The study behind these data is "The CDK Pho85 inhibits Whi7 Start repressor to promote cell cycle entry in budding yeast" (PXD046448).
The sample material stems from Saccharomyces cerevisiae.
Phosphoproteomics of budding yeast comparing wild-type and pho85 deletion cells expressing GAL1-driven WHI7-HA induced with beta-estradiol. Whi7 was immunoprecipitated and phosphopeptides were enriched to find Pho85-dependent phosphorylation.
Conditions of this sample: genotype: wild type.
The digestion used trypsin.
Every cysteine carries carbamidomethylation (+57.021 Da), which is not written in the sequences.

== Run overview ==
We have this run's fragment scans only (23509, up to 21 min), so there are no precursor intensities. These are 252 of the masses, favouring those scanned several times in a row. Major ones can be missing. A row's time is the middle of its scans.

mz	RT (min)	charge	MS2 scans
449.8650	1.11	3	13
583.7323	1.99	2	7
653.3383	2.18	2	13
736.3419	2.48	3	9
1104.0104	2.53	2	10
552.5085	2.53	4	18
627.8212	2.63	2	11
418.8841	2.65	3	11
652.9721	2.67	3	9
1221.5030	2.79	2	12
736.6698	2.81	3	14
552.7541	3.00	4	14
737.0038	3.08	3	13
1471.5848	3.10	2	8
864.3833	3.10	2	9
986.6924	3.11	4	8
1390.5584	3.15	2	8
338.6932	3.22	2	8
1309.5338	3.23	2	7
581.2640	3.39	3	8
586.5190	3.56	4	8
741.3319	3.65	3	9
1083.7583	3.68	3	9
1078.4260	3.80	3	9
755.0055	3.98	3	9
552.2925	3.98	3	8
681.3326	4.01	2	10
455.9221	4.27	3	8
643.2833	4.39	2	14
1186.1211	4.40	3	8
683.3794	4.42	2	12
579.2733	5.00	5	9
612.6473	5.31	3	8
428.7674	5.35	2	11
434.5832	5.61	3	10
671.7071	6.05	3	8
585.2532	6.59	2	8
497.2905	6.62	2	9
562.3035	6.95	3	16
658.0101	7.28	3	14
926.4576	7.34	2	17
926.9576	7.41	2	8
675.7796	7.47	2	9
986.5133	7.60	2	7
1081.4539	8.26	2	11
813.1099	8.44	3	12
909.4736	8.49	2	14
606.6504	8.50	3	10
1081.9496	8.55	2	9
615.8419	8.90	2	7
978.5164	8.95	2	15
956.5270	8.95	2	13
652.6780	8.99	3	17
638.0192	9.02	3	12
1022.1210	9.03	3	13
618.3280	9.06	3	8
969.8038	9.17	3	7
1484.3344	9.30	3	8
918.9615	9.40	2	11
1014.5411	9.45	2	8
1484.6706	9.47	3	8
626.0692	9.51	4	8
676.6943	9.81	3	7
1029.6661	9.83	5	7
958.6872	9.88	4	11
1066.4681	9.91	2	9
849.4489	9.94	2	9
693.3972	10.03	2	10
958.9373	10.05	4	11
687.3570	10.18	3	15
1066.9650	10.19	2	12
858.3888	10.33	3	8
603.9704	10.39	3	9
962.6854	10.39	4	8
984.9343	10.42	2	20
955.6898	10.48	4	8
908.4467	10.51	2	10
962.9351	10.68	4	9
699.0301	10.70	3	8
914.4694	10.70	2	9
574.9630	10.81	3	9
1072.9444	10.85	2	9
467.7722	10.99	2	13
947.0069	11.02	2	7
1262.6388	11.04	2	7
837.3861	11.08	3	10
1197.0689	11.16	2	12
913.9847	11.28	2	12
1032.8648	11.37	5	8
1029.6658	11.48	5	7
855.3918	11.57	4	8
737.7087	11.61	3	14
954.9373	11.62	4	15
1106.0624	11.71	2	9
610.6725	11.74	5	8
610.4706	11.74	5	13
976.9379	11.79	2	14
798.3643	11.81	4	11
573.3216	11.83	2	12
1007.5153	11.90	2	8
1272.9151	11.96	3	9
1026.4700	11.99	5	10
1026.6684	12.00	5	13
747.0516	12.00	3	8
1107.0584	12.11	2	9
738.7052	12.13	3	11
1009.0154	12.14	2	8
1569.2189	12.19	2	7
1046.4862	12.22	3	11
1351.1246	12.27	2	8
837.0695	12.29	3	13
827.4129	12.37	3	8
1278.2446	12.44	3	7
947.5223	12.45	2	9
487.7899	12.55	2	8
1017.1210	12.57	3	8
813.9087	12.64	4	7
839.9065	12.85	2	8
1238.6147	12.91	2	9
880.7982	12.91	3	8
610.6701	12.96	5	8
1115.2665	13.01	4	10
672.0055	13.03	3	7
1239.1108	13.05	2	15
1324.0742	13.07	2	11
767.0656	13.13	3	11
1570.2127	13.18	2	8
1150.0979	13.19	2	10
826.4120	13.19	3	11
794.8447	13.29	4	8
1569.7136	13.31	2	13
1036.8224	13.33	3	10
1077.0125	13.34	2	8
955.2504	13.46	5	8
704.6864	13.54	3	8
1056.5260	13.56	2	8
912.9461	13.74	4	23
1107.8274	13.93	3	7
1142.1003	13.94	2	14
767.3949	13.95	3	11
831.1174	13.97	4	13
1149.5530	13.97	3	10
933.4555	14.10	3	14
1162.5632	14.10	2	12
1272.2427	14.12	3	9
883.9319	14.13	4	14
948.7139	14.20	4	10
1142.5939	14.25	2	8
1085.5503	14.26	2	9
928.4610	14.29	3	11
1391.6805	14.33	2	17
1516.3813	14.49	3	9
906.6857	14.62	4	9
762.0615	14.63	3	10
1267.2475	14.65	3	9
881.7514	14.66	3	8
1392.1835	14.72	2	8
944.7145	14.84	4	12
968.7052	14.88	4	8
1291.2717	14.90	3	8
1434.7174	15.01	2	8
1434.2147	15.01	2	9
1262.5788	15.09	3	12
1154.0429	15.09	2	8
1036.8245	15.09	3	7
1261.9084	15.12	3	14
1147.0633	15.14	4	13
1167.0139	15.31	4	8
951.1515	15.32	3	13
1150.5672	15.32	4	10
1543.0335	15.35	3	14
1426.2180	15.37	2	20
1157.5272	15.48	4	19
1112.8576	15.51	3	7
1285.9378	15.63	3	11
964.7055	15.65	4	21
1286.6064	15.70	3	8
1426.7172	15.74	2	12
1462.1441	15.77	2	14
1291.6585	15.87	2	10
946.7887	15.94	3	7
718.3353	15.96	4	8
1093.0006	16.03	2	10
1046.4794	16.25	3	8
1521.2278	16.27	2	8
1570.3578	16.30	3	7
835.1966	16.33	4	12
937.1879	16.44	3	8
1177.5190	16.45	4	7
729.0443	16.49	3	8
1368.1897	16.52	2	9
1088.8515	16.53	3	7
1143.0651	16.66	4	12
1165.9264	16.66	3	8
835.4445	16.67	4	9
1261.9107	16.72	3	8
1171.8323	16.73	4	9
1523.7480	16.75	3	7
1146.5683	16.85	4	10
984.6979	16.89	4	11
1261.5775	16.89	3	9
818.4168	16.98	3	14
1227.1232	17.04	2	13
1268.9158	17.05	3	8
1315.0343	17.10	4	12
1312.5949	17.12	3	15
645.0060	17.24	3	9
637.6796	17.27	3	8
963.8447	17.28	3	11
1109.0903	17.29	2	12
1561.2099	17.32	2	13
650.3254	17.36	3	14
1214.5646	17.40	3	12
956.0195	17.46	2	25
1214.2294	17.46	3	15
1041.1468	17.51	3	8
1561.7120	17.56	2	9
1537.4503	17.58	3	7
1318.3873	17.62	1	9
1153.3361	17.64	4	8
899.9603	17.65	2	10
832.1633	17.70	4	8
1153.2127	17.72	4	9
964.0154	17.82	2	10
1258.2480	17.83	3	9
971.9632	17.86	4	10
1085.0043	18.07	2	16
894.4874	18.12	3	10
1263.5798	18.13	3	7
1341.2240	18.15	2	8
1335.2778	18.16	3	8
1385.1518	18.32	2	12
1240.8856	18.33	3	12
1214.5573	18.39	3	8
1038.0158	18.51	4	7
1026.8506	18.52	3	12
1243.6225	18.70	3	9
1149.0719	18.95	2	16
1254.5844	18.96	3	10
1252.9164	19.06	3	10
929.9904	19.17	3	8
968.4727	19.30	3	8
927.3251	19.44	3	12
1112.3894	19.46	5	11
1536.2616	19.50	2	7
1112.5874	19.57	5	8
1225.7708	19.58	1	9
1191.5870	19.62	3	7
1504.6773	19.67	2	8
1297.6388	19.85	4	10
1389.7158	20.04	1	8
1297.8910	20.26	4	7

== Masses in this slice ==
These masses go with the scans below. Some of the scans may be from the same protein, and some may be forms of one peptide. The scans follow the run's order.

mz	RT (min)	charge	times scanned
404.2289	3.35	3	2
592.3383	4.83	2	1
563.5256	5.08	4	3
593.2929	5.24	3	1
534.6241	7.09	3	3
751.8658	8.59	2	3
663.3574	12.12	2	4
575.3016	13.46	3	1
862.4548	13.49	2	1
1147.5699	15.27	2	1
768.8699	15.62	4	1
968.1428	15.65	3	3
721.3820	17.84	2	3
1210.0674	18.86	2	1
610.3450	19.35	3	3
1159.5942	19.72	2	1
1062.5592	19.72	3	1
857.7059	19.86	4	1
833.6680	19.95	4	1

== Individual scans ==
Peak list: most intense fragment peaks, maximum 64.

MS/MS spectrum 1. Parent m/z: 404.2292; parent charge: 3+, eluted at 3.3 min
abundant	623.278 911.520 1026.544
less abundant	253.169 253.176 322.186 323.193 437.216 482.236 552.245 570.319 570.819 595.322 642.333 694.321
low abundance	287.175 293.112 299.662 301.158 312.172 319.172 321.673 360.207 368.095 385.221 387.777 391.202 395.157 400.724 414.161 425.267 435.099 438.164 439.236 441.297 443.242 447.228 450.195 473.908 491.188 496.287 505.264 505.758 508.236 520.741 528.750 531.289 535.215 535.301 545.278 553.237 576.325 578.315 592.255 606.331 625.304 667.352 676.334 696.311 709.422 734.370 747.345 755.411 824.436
Assignment: ALDLRPGQGQR
Est. probability: 95%
Close rivals: none close
Protein: Cyclin-dependent kinase 1 (CDC28, P00546)
Peak identities: 321.673 is y6^2 | 385.221 is int DLR | 505.264 is y9-17^2 | 545.278 is y5 | 570.319 is y10^2 | 625.304 is y6-17 | 642.333 is y6 | 911.520 is y8 | 1026.544 is y9

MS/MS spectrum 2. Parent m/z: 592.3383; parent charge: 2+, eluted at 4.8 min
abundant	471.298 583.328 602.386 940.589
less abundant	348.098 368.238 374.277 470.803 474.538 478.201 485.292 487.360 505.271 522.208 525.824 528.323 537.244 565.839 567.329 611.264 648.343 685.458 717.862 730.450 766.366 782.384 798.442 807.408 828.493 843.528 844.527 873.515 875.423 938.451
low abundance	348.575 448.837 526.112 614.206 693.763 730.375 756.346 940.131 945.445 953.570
Assignment: DQPLGADIVKK
Est. probability: 99%
Close rivals: none close
Protein: Cyclin-dependent kinase 1 (CDC28, P00546)
Peak identities: 374.277 is y3 | 470.803 is y9^2 | 487.360 is y4 | 525.824 is y10-18^2 | 583.328 is prec-18^2 | 602.386 is y5 | 730.450 is y7 | 843.528 is y8 | 940.589 is y9

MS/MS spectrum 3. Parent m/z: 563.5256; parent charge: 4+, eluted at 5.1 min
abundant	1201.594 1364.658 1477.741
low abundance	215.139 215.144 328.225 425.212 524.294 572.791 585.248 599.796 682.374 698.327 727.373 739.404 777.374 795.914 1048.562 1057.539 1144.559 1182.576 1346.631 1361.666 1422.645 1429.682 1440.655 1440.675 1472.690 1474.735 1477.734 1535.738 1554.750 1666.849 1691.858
Assignment: EESKEKSEHQVELICSYR
Est. probability: 60%
Close rivals: something else, probability 40%
Protein: Protein BMH1 (BMH1, P29311), if the peptide is right
Peak identities: 425.212 is y3 | 585.248 is y4 | 698.327 is y5 | 777.374 is b13^2 | 1422.645 is b12-18 | 1440.655 is b12 | 1535.738 is b13-18

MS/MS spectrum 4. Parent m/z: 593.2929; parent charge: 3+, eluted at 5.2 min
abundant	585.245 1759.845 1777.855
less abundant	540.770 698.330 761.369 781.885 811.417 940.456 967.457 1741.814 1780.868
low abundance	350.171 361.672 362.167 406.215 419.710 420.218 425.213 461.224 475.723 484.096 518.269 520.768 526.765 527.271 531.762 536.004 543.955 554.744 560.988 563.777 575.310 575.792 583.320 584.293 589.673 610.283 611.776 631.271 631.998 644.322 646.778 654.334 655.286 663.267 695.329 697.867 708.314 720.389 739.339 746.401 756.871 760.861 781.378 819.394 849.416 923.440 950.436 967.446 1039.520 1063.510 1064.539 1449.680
Assignment: EKSEHQVELICSYR
Est. probability: 99%
Close rivals: none close
Protein: Protein BMH1 (BMH1, P29311)
Peak identities: 406.215 is y6^2 | 419.710 is b7^2 | 425.213 is y3 | 475.723 is b8-17^2 | 531.762 is b9-18^2 | 540.770 is b9^2 | 575.792 is y9-17^2 | 584.293 is y9^2 | 585.245 is y4 | 644.322 is y10-17^2 | 698.330 is y5 | 739.339 is b6 | 760.861 is y12^2 | 761.369 is y12^2 13C | 811.417 is y6 | 923.440 is y7-17 | 940.456 is y7 | 950.436 is b8-17 | 967.446 is b8 | 1039.520 is y8 | 1063.510 is b9-17 | 1777.855 is prec

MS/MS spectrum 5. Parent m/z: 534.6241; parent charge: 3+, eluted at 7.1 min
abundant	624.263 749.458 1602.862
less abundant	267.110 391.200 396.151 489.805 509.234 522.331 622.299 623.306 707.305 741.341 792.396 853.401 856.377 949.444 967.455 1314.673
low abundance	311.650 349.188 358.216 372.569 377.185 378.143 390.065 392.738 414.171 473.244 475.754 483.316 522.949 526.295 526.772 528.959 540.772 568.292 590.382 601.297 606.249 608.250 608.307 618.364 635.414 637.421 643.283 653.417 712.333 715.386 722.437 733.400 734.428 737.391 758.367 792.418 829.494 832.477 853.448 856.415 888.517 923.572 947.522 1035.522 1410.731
Assignment: HEEIDTKNLYVIK
Est. probability: 99%
Close rivals: none close
Protein: Small ribosomal subunit protein eS10A (RPS10A, Q08745) (or a close relative)
Peak identities: 267.110 is b2 | 378.143 is b3-18 | 391.200 is int NLY | 396.151 is b3 | 489.805 is y8^2 | 509.234 is b4 | 522.331 is y4 | 540.772 is b9^2 | 606.249 is b5-18 | 622.299 is b10^2 | 624.263 is b5 | 635.414 is y5 | 707.305 is b6-18 | 749.458 is y6 | 853.401 is b7 | 949.444 is b8-18 | 967.455 is b8

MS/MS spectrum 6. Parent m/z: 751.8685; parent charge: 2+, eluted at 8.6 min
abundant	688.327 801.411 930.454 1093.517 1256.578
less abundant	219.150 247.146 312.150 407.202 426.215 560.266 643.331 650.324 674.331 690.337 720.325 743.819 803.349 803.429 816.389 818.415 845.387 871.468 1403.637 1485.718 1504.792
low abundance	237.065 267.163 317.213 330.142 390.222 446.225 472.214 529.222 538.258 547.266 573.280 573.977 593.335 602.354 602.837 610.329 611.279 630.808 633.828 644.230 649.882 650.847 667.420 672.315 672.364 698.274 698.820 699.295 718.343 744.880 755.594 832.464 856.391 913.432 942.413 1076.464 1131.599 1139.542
Assignment: VFYYEIQNSPDK
Est. probability: 99%
Close rivals: none close
Protein: Protein BMH1 (BMH1, P29311) (or a close relative)
Peak identities: 219.150 is a2 | 247.146 is b2 | 330.142 is int QNS | 446.225 is y4 | 538.258 is y9-18^2 | 547.266 is y9^2 | 560.266 is y5 | 688.327 is y6 | 801.411 is y7 | 913.432 is y8-17 | 930.454 is y8 | 1093.517 is y9 | 1256.578 is y10 | 1403.637 is y11

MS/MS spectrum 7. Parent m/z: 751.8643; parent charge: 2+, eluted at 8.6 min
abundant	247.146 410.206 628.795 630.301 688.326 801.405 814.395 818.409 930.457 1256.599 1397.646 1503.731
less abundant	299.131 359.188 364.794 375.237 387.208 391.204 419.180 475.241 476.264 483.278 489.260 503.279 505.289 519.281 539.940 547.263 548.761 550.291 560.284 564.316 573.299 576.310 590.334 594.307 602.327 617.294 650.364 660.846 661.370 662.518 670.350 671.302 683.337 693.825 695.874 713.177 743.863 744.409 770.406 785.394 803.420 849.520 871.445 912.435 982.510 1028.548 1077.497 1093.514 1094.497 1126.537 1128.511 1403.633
Same precursor as scan 6 and at about the same time. Recurring here: scan 6's b2, y6, y7, y8, y9, y9^2, y10 and y11.
Assignment: VFYYEIQNSPDK
Est. probability: 99%
Close rivals: none close
Protein: Protein BMH1 (BMH1, P29311) (or a close relative)
Peak identities: 247.146 is b2 | 359.188 is y3 | 410.206 is b3 | 547.263 is y9^2 | 628.795 is y10^2 | 671.302 is y6-17 | 688.326 is y6 | 693.825 is y11-17^2 | 801.405 is y7 | 912.435 is y8-18 | 930.457 is y8 | 1093.514 is y9 | 1126.537 is b9-18 | 1256.599 is y10 | 1403.633 is y11

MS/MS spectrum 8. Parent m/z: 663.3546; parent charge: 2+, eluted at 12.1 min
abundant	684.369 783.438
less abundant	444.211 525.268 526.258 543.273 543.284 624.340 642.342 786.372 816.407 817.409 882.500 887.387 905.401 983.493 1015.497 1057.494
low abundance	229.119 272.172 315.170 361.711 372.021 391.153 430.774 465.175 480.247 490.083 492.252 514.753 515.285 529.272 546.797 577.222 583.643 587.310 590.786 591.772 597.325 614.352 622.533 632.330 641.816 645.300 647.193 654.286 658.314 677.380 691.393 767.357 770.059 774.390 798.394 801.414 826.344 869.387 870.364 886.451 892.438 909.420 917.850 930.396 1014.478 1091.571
Assignment: DLSQVVPSLDPR
Est. probability: 99%
Close rivals: none close
Protein: Cyclin-dependent kinase 1 (CDC28, P00546)
Peak identities: 229.119 is b2 | 272.172 is y2 | 444.211 is b4 | 515.285 is a5 | 525.268 is b5-18 | 526.258 is b5-17 | 543.273 is b5 | 587.310 is y5 | 597.325 is y11-17^2 | 614.352 is a6 | 624.340 is b6-18 | 642.342 is b6 | 684.369 is y6 | 783.438 is y7 | 882.500 is y8

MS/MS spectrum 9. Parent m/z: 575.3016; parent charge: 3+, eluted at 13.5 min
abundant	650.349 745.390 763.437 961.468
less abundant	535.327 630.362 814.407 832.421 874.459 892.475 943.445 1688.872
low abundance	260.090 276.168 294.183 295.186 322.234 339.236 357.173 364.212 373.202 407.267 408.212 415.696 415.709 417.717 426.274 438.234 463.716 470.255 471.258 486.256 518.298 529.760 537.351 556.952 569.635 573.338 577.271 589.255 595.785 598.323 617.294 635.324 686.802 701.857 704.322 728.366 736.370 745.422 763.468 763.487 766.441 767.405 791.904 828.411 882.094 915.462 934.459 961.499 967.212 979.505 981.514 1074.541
Assignment: KPIFSGDSEIDQIFK
Est. probability: 99%
Close rivals: none close
Protein: Cyclin-dependent kinase 1 (CDC28, P00546)
Peak identities: 260.090 is int SGD | 294.183 is y2 | 339.236 is b3 | 373.202 is b7^2 | 407.267 is y3 | 438.234 is y7-17^2 | 518.298 is y4-17 | 535.327 is y4 | 569.635 is prec-17^3 | 573.338 is b5 | 617.294 is int PIFSGD | 630.362 is b6 | 650.349 is y5 | 728.366 is b7-17 | 745.390 is b7 | 745.422 is y6-18 | 763.437 is y6 | 814.407 is b8-18 | 832.421 is b8 | 874.459 is y7-18 | 892.475 is y7 | 943.445 is b9-18 | 961.468 is b9 | 961.499 is y8-18 | 979.505 is y8 | 1074.541 is b10

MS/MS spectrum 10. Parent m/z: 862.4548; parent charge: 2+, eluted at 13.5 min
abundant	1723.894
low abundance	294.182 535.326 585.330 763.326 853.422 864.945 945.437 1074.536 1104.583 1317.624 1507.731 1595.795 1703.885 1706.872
Same neutral mass as scan 9, at another charge and at about the same time. Recurring here: that scan's b10, y2 and y4.
Assignment: KPIFSGDSEIDQIFK
Est. probability: 90%
Close rivals: none close
Protein: Cyclin-dependent kinase 1 (CDC28, P00546)
Peak identities: 294.182 is y2 | 535.326 is y4 | 1074.536 is b10 | 1317.624 is b12 | 1595.795 is y14 | 1723.894 is prec

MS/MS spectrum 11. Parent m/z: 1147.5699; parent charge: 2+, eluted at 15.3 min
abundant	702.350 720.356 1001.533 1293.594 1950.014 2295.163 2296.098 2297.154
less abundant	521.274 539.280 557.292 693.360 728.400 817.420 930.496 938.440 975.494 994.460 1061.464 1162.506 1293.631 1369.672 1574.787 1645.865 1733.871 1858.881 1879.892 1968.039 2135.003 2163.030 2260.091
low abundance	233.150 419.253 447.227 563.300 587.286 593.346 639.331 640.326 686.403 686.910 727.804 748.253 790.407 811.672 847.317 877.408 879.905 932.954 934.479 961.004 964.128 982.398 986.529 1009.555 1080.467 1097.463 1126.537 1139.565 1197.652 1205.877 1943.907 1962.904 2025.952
Assignment: TTAPSVYPLAPVCGDTTGSSVTL
Est. probability: 99%
Close rivals: none close
Peak identities: 233.150 is y2 | 419.253 is y4 | 447.227 is int PSVY | 539.280 is b6-18 | 557.292 is b6 | 563.300 is y6 | 702.350 is b7-18 | 720.356 is b7 | 817.420 is b8 | 930.496 is b9 | 1001.533 is b10 | 1097.463 is y11 | 1197.652 is b12 | 1293.594 is y13 | 1574.787 is y16 | 1962.904 is b20 | 2163.030 is b22

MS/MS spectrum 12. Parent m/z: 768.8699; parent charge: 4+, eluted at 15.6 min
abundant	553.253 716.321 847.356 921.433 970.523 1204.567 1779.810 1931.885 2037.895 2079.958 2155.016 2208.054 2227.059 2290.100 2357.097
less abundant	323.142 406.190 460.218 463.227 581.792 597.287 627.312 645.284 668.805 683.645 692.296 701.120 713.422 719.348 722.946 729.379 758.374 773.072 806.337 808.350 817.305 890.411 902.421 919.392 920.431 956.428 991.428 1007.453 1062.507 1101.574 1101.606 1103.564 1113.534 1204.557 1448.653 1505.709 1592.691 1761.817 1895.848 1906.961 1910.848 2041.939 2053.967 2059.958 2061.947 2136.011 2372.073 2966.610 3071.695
Assignment: DN(deam)AKNTLYLQM(ox)SSLKSEDTALYYCAR
Est. probability: 15%
Close rivals: DNAKN(deam)TLYLQM(ox)SSLKSEDTALYYCAR, probability 10%; something else, probability 75%
Peak identities, taking the likeliest candidate: 323.142 is b6^2 | 406.190 is y3 | 581.792 is b10^2 | 645.284 is b6 | 758.374 is b7 | 921.433 is b8 | 1910.848 is y16

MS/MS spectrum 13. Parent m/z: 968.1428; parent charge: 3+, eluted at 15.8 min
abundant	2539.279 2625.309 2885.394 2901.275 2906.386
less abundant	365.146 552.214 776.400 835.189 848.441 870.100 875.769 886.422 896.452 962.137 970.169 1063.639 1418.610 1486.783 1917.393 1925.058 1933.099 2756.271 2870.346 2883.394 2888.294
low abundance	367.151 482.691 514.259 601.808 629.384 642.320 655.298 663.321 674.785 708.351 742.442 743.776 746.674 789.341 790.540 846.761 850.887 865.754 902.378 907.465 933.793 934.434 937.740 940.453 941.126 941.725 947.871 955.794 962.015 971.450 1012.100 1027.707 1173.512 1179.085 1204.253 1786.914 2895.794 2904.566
Assignment: none found

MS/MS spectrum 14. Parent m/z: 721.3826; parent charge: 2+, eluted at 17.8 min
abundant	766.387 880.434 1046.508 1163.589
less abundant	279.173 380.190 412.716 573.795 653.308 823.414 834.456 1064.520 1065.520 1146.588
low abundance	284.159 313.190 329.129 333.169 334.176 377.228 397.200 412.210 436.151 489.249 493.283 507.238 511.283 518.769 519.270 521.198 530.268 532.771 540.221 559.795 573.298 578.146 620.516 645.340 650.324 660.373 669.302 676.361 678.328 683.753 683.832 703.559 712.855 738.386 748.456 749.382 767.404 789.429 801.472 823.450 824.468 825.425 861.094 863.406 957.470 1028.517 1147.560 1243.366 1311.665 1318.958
Assignment: CPAPNLLGGPSVFI
Est. probability: 95%
Close rivals: none close
Peak identities: 279.173 is y2 | 284.159 is int PSV | 329.129 is b3 | 334.176 is int SVF | 380.190 is int PAPN | 540.221 is b5 | 653.308 is b6 | 676.361 is y7 | 766.387 is b7 | 823.414 is b8 | 863.406 is b9-17 | 880.434 is b9 | 1046.508 is b11-18 | 1064.520 is b11 | 1065.520 is b11 13C | 1163.589 is b12

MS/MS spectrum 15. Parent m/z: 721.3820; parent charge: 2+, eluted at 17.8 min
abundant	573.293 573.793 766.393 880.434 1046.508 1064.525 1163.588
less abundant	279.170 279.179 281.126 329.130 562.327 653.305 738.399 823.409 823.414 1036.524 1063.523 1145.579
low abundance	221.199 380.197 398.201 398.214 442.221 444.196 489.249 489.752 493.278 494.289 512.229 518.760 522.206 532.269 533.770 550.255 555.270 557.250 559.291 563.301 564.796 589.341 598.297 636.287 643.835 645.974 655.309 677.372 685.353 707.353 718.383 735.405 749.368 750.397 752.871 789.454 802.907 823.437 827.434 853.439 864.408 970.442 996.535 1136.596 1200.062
The same precursor as scan 14 and at about the same time. Shared peaks include scan 14's b3, b6, b7, b8, b9, b11, b12 and y2.
Assignment: CPAPNLLGGPSVFI
Est. probability: 98%
Close rivals: none close
Peak identities: 279.170 is y2 | 329.130 is b3 | 493.278 is int PAPNL | 522.206 is b5-18 | 562.327 is y5 | 636.287 is b6-17 | 653.305 is b6 | 738.399 is a7 | 749.368 is b7-17 | 766.393 is b7 | 789.454 is y8 | 823.414 is b8 | 880.434 is b9 | 1036.524 is a11 | 1046.508 is b11-18 | 1064.525 is b11 | 1145.579 is b12-18 | 1163.588 is b12

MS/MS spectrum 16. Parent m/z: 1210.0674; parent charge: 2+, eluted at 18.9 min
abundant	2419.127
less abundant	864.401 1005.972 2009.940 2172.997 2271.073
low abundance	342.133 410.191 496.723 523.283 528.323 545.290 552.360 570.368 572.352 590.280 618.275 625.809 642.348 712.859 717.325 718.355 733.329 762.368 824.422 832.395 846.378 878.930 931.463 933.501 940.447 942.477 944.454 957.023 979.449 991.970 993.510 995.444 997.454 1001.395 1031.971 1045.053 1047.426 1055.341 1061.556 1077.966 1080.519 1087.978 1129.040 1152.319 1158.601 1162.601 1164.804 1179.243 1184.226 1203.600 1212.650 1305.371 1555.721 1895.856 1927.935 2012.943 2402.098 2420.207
Assignment: KQVTLTCMVTDFMPEDIYVE
Est. probability: 90%
Close rivals: none close
Peak identities: 342.133 is int PED | 410.191 is y3 | 523.283 is y4 | 552.360 is b5-18 | 570.368 is b5 | 618.275 is int PEDIY | 712.859 is b12^2 | 846.378 is y7-18 | 864.401 is y7 | 944.454 is b8-18 | 995.444 is y8 | 1061.556 is b9 | 1162.601 is b10 | 1555.721 is b13 | 2009.940 is b17 | 2172.997 is b18 | 2419.127 is prec

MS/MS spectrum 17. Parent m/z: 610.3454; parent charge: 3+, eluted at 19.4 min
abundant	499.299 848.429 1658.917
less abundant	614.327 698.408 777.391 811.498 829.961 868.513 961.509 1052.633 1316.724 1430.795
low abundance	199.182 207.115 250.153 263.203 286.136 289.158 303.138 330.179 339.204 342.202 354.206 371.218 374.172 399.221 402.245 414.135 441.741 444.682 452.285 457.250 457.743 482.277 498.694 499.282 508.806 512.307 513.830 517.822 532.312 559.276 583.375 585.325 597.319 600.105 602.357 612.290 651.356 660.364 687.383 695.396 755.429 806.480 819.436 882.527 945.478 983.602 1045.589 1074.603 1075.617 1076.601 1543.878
Assignment: GIDLLDKLLAYDPINR
Est. probability: 99%
Close rivals: none close
Protein: Cyclin-dependent kinase 1 (CDC28, P00546)
Peak identities: 250.153 is y4^2 | 286.136 is b3 | 289.158 is y2 | 342.202 is int IDL | 399.221 is b4 | 402.245 is y3 | 482.277 is y4-17 | 499.299 is y4 | 512.307 is b5 | 517.822 is b10-18^2 | 614.327 is y5 | 755.429 is b7 | 777.391 is y6 | 819.436 is b15-17^2 | 829.961 is y14^2 | 848.429 is y7 | 868.513 is b8 | 961.509 is y8 | 1052.633 is b10 | 1074.603 is y9 | 1430.795 is y12 | 1543.878 is y13 | 1658.917 is y14

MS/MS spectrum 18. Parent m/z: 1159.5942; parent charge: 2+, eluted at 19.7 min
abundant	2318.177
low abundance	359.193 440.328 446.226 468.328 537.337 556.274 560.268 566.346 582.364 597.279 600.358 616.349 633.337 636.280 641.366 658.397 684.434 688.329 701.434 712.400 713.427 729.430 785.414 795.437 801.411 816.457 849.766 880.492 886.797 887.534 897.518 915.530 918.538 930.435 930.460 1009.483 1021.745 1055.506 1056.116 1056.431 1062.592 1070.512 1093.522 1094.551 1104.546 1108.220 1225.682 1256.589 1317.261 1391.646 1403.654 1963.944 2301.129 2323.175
Compared with scan 6, this peptide measures about 815.45 Da heavier. Shared peaks include scan 6's y4, y5, y6, y7, y8, y9, y10 and y11. Moved by the same mass: that scan's b2 to 1062.592 (b10 here).
Assignment: LGLALNFSVFYYEIQNSPDK
Est. probability: 99%
Close rivals: none close
Protein: Protein BMH1 (BMH1, P29311) (or a close relative)
Peak identities: 359.193 is y3 | 446.226 is y4 | 560.268 is y5 | 582.364 is b6 | 688.329 is y6 | 701.434 is a7 | 712.400 is b7-17 | 729.430 is b7 | 801.411 is y7 | 816.457 is b8 | 887.534 is a9 | 897.518 is b9-18 | 915.530 is b9 | 930.460 is y8 | 1009.483 is y17-17^2 | 1062.592 is b10 | 1093.522 is y9 | 1094.551 is y19-17^2 | 1225.682 is b11 | 1256.589 is y10 | 1403.654 is y11 | 1963.944 is y16 | 2318.177 is prec

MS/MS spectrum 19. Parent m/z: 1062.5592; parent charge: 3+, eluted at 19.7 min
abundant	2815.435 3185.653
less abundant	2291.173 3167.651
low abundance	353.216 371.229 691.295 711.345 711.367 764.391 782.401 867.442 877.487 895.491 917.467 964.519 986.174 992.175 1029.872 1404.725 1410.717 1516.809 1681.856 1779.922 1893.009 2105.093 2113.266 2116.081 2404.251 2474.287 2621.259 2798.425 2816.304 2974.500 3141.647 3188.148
Assignment: VLGTPNEAIWPDIVYLPDFKPSFPQWR
Est. probability: 90%
Close rivals: none close
Protein: Cyclin-dependent kinase 1 (CDC28, P00546)
Peak identities: 353.216 is b4-18 | 371.229 is b4 | 711.345 is int PNEAIW | 711.367 is b7 | 764.391 is b8-18 | 782.401 is b8 | 877.487 is b9-18 | 895.491 is b9 | 917.467 is y7 | 1404.725 is y11 | 1779.922 is y14 | 1893.009 is y15 | 2105.093 is y17 | 2291.173 is y18 | 2404.251 is y19 | 2798.425 is y23-17 | 2815.435 is y23 | 3185.653 is prec

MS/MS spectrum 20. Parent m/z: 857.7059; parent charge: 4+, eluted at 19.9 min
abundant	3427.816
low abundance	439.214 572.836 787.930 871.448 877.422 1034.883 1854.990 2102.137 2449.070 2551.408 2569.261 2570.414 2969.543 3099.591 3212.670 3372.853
Assignment: SKIETELTKISDDILSVLDSHLIPSATTGESK
Est. probability: 60%
Close rivals: something else, probability 40%
Protein: Protein BMH1 (BMH1, P29311) (or a close relative), if the peptide is right
Peak identities: 439.214 is y9^2 | 871.448 is y17^2 | 877.422 is y9 | 1854.990 is y18 | 2551.408 is b23 | 3099.591 is y29 | 3212.670 is y30 | 3427.816 is prec

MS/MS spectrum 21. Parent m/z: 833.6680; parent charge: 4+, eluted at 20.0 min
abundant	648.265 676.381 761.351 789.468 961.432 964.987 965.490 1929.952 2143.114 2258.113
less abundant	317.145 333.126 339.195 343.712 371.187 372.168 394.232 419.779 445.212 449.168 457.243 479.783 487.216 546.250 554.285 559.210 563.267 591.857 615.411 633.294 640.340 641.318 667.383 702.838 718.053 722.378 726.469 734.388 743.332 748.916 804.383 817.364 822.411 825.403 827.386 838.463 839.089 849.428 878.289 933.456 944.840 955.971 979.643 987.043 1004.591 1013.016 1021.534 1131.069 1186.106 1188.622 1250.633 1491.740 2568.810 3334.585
Assignment: QAFDDAIAELDTLSEESYKDSTLIM(ox)QLLR
Est. probability: 90%
Close rivals: none close
Protein: Protein BMH1 (BMH1, P29311) (or a close relative)
Peak identities: 449.168 is int AFDD | 559.210 is b5-18 | 648.265 is b6 | 667.383 is y11^2 | 676.381 is y5 | 743.332 is b7-18 | 748.916 is y12^2 | 761.351 is b7 | 789.468 is y6 | 955.971 is y16-18^2 | 961.432 is b9 | 964.987 is y16^2 | 965.490 is y16^2 13C | 1013.016 is y17-17^2 | 1021.534 is y17^2 | 1186.106 is y20^2 | 1188.622 is y10-17 | 1250.633 is y21^2 | 2143.114 is y18 | 2258.113 is y19

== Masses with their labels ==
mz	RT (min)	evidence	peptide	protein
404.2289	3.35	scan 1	ALDLRPGQGQR	CDC28
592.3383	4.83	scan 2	DQPLGADIVKK	CDC28
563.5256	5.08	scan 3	EESKEKSEHQVELICSYR (uncertain)	BMH1, if the peptide is right
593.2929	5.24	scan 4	EKSEHQVELICSYR	BMH1
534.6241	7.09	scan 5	HEEIDTKNLYVIK	RPS10A (or a close relative)
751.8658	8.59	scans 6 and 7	VFYYEIQNSPDK	BMH1 (or a close relative)
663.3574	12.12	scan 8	DLSQVVPSLDPR	CDC28
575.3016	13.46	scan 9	KPIFSGDSEIDQIFK	CDC28
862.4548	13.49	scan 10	KPIFSGDSEIDQIFK	CDC28
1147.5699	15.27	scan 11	TTAPSVYPLAPVCGDTTGSSVTL	-
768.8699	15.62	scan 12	DN(deam)AKNTLYLQM(ox)SSLKSEDTALYYCAR (only a guess)	-
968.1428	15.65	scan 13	no label	-
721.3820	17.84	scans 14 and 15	CPAPNLLGGPSVFI	-
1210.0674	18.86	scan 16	KQVTLTCMVTDFMPEDIYVE	-
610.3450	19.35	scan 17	GIDLLDKLLAYDPINR	CDC28
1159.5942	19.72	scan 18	LGLALNFSVFYYEIQNSPDK	BMH1 (or a close relative)
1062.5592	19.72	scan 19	VLGTPNEAIWPDIVYLPDFKPSFPQWR	CDC28
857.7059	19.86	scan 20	SKIETELTKISDDILSVLDSHLIPSATTGESK (uncertain)	BMH1 (or a close relative), if the peptide is right
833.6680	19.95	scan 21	QAFDDAIAELDTLSEESYKDSTLIM(ox)QLLR	BMH1 (or a close relative)

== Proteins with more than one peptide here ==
- Scans 1, 2, 8, 9, 10, 17 and 19: 6 peptides of Cyclin-dependent kinase 1 (CDC28, P00546). These scans cover residues 25-35, 105-115, 209-223, 227-253 and 256-283 of its 298 residues.
- Scans 4, 6, 7, 18 and 21: 4 peptides of Protein BMH1 (BMH1, P29311). These scans cover residues 75-88, 173-192 and 199-227 of its 267 residues. 3 of the peptides could also come from a close relative. Scans 3 and 20 may belong here too.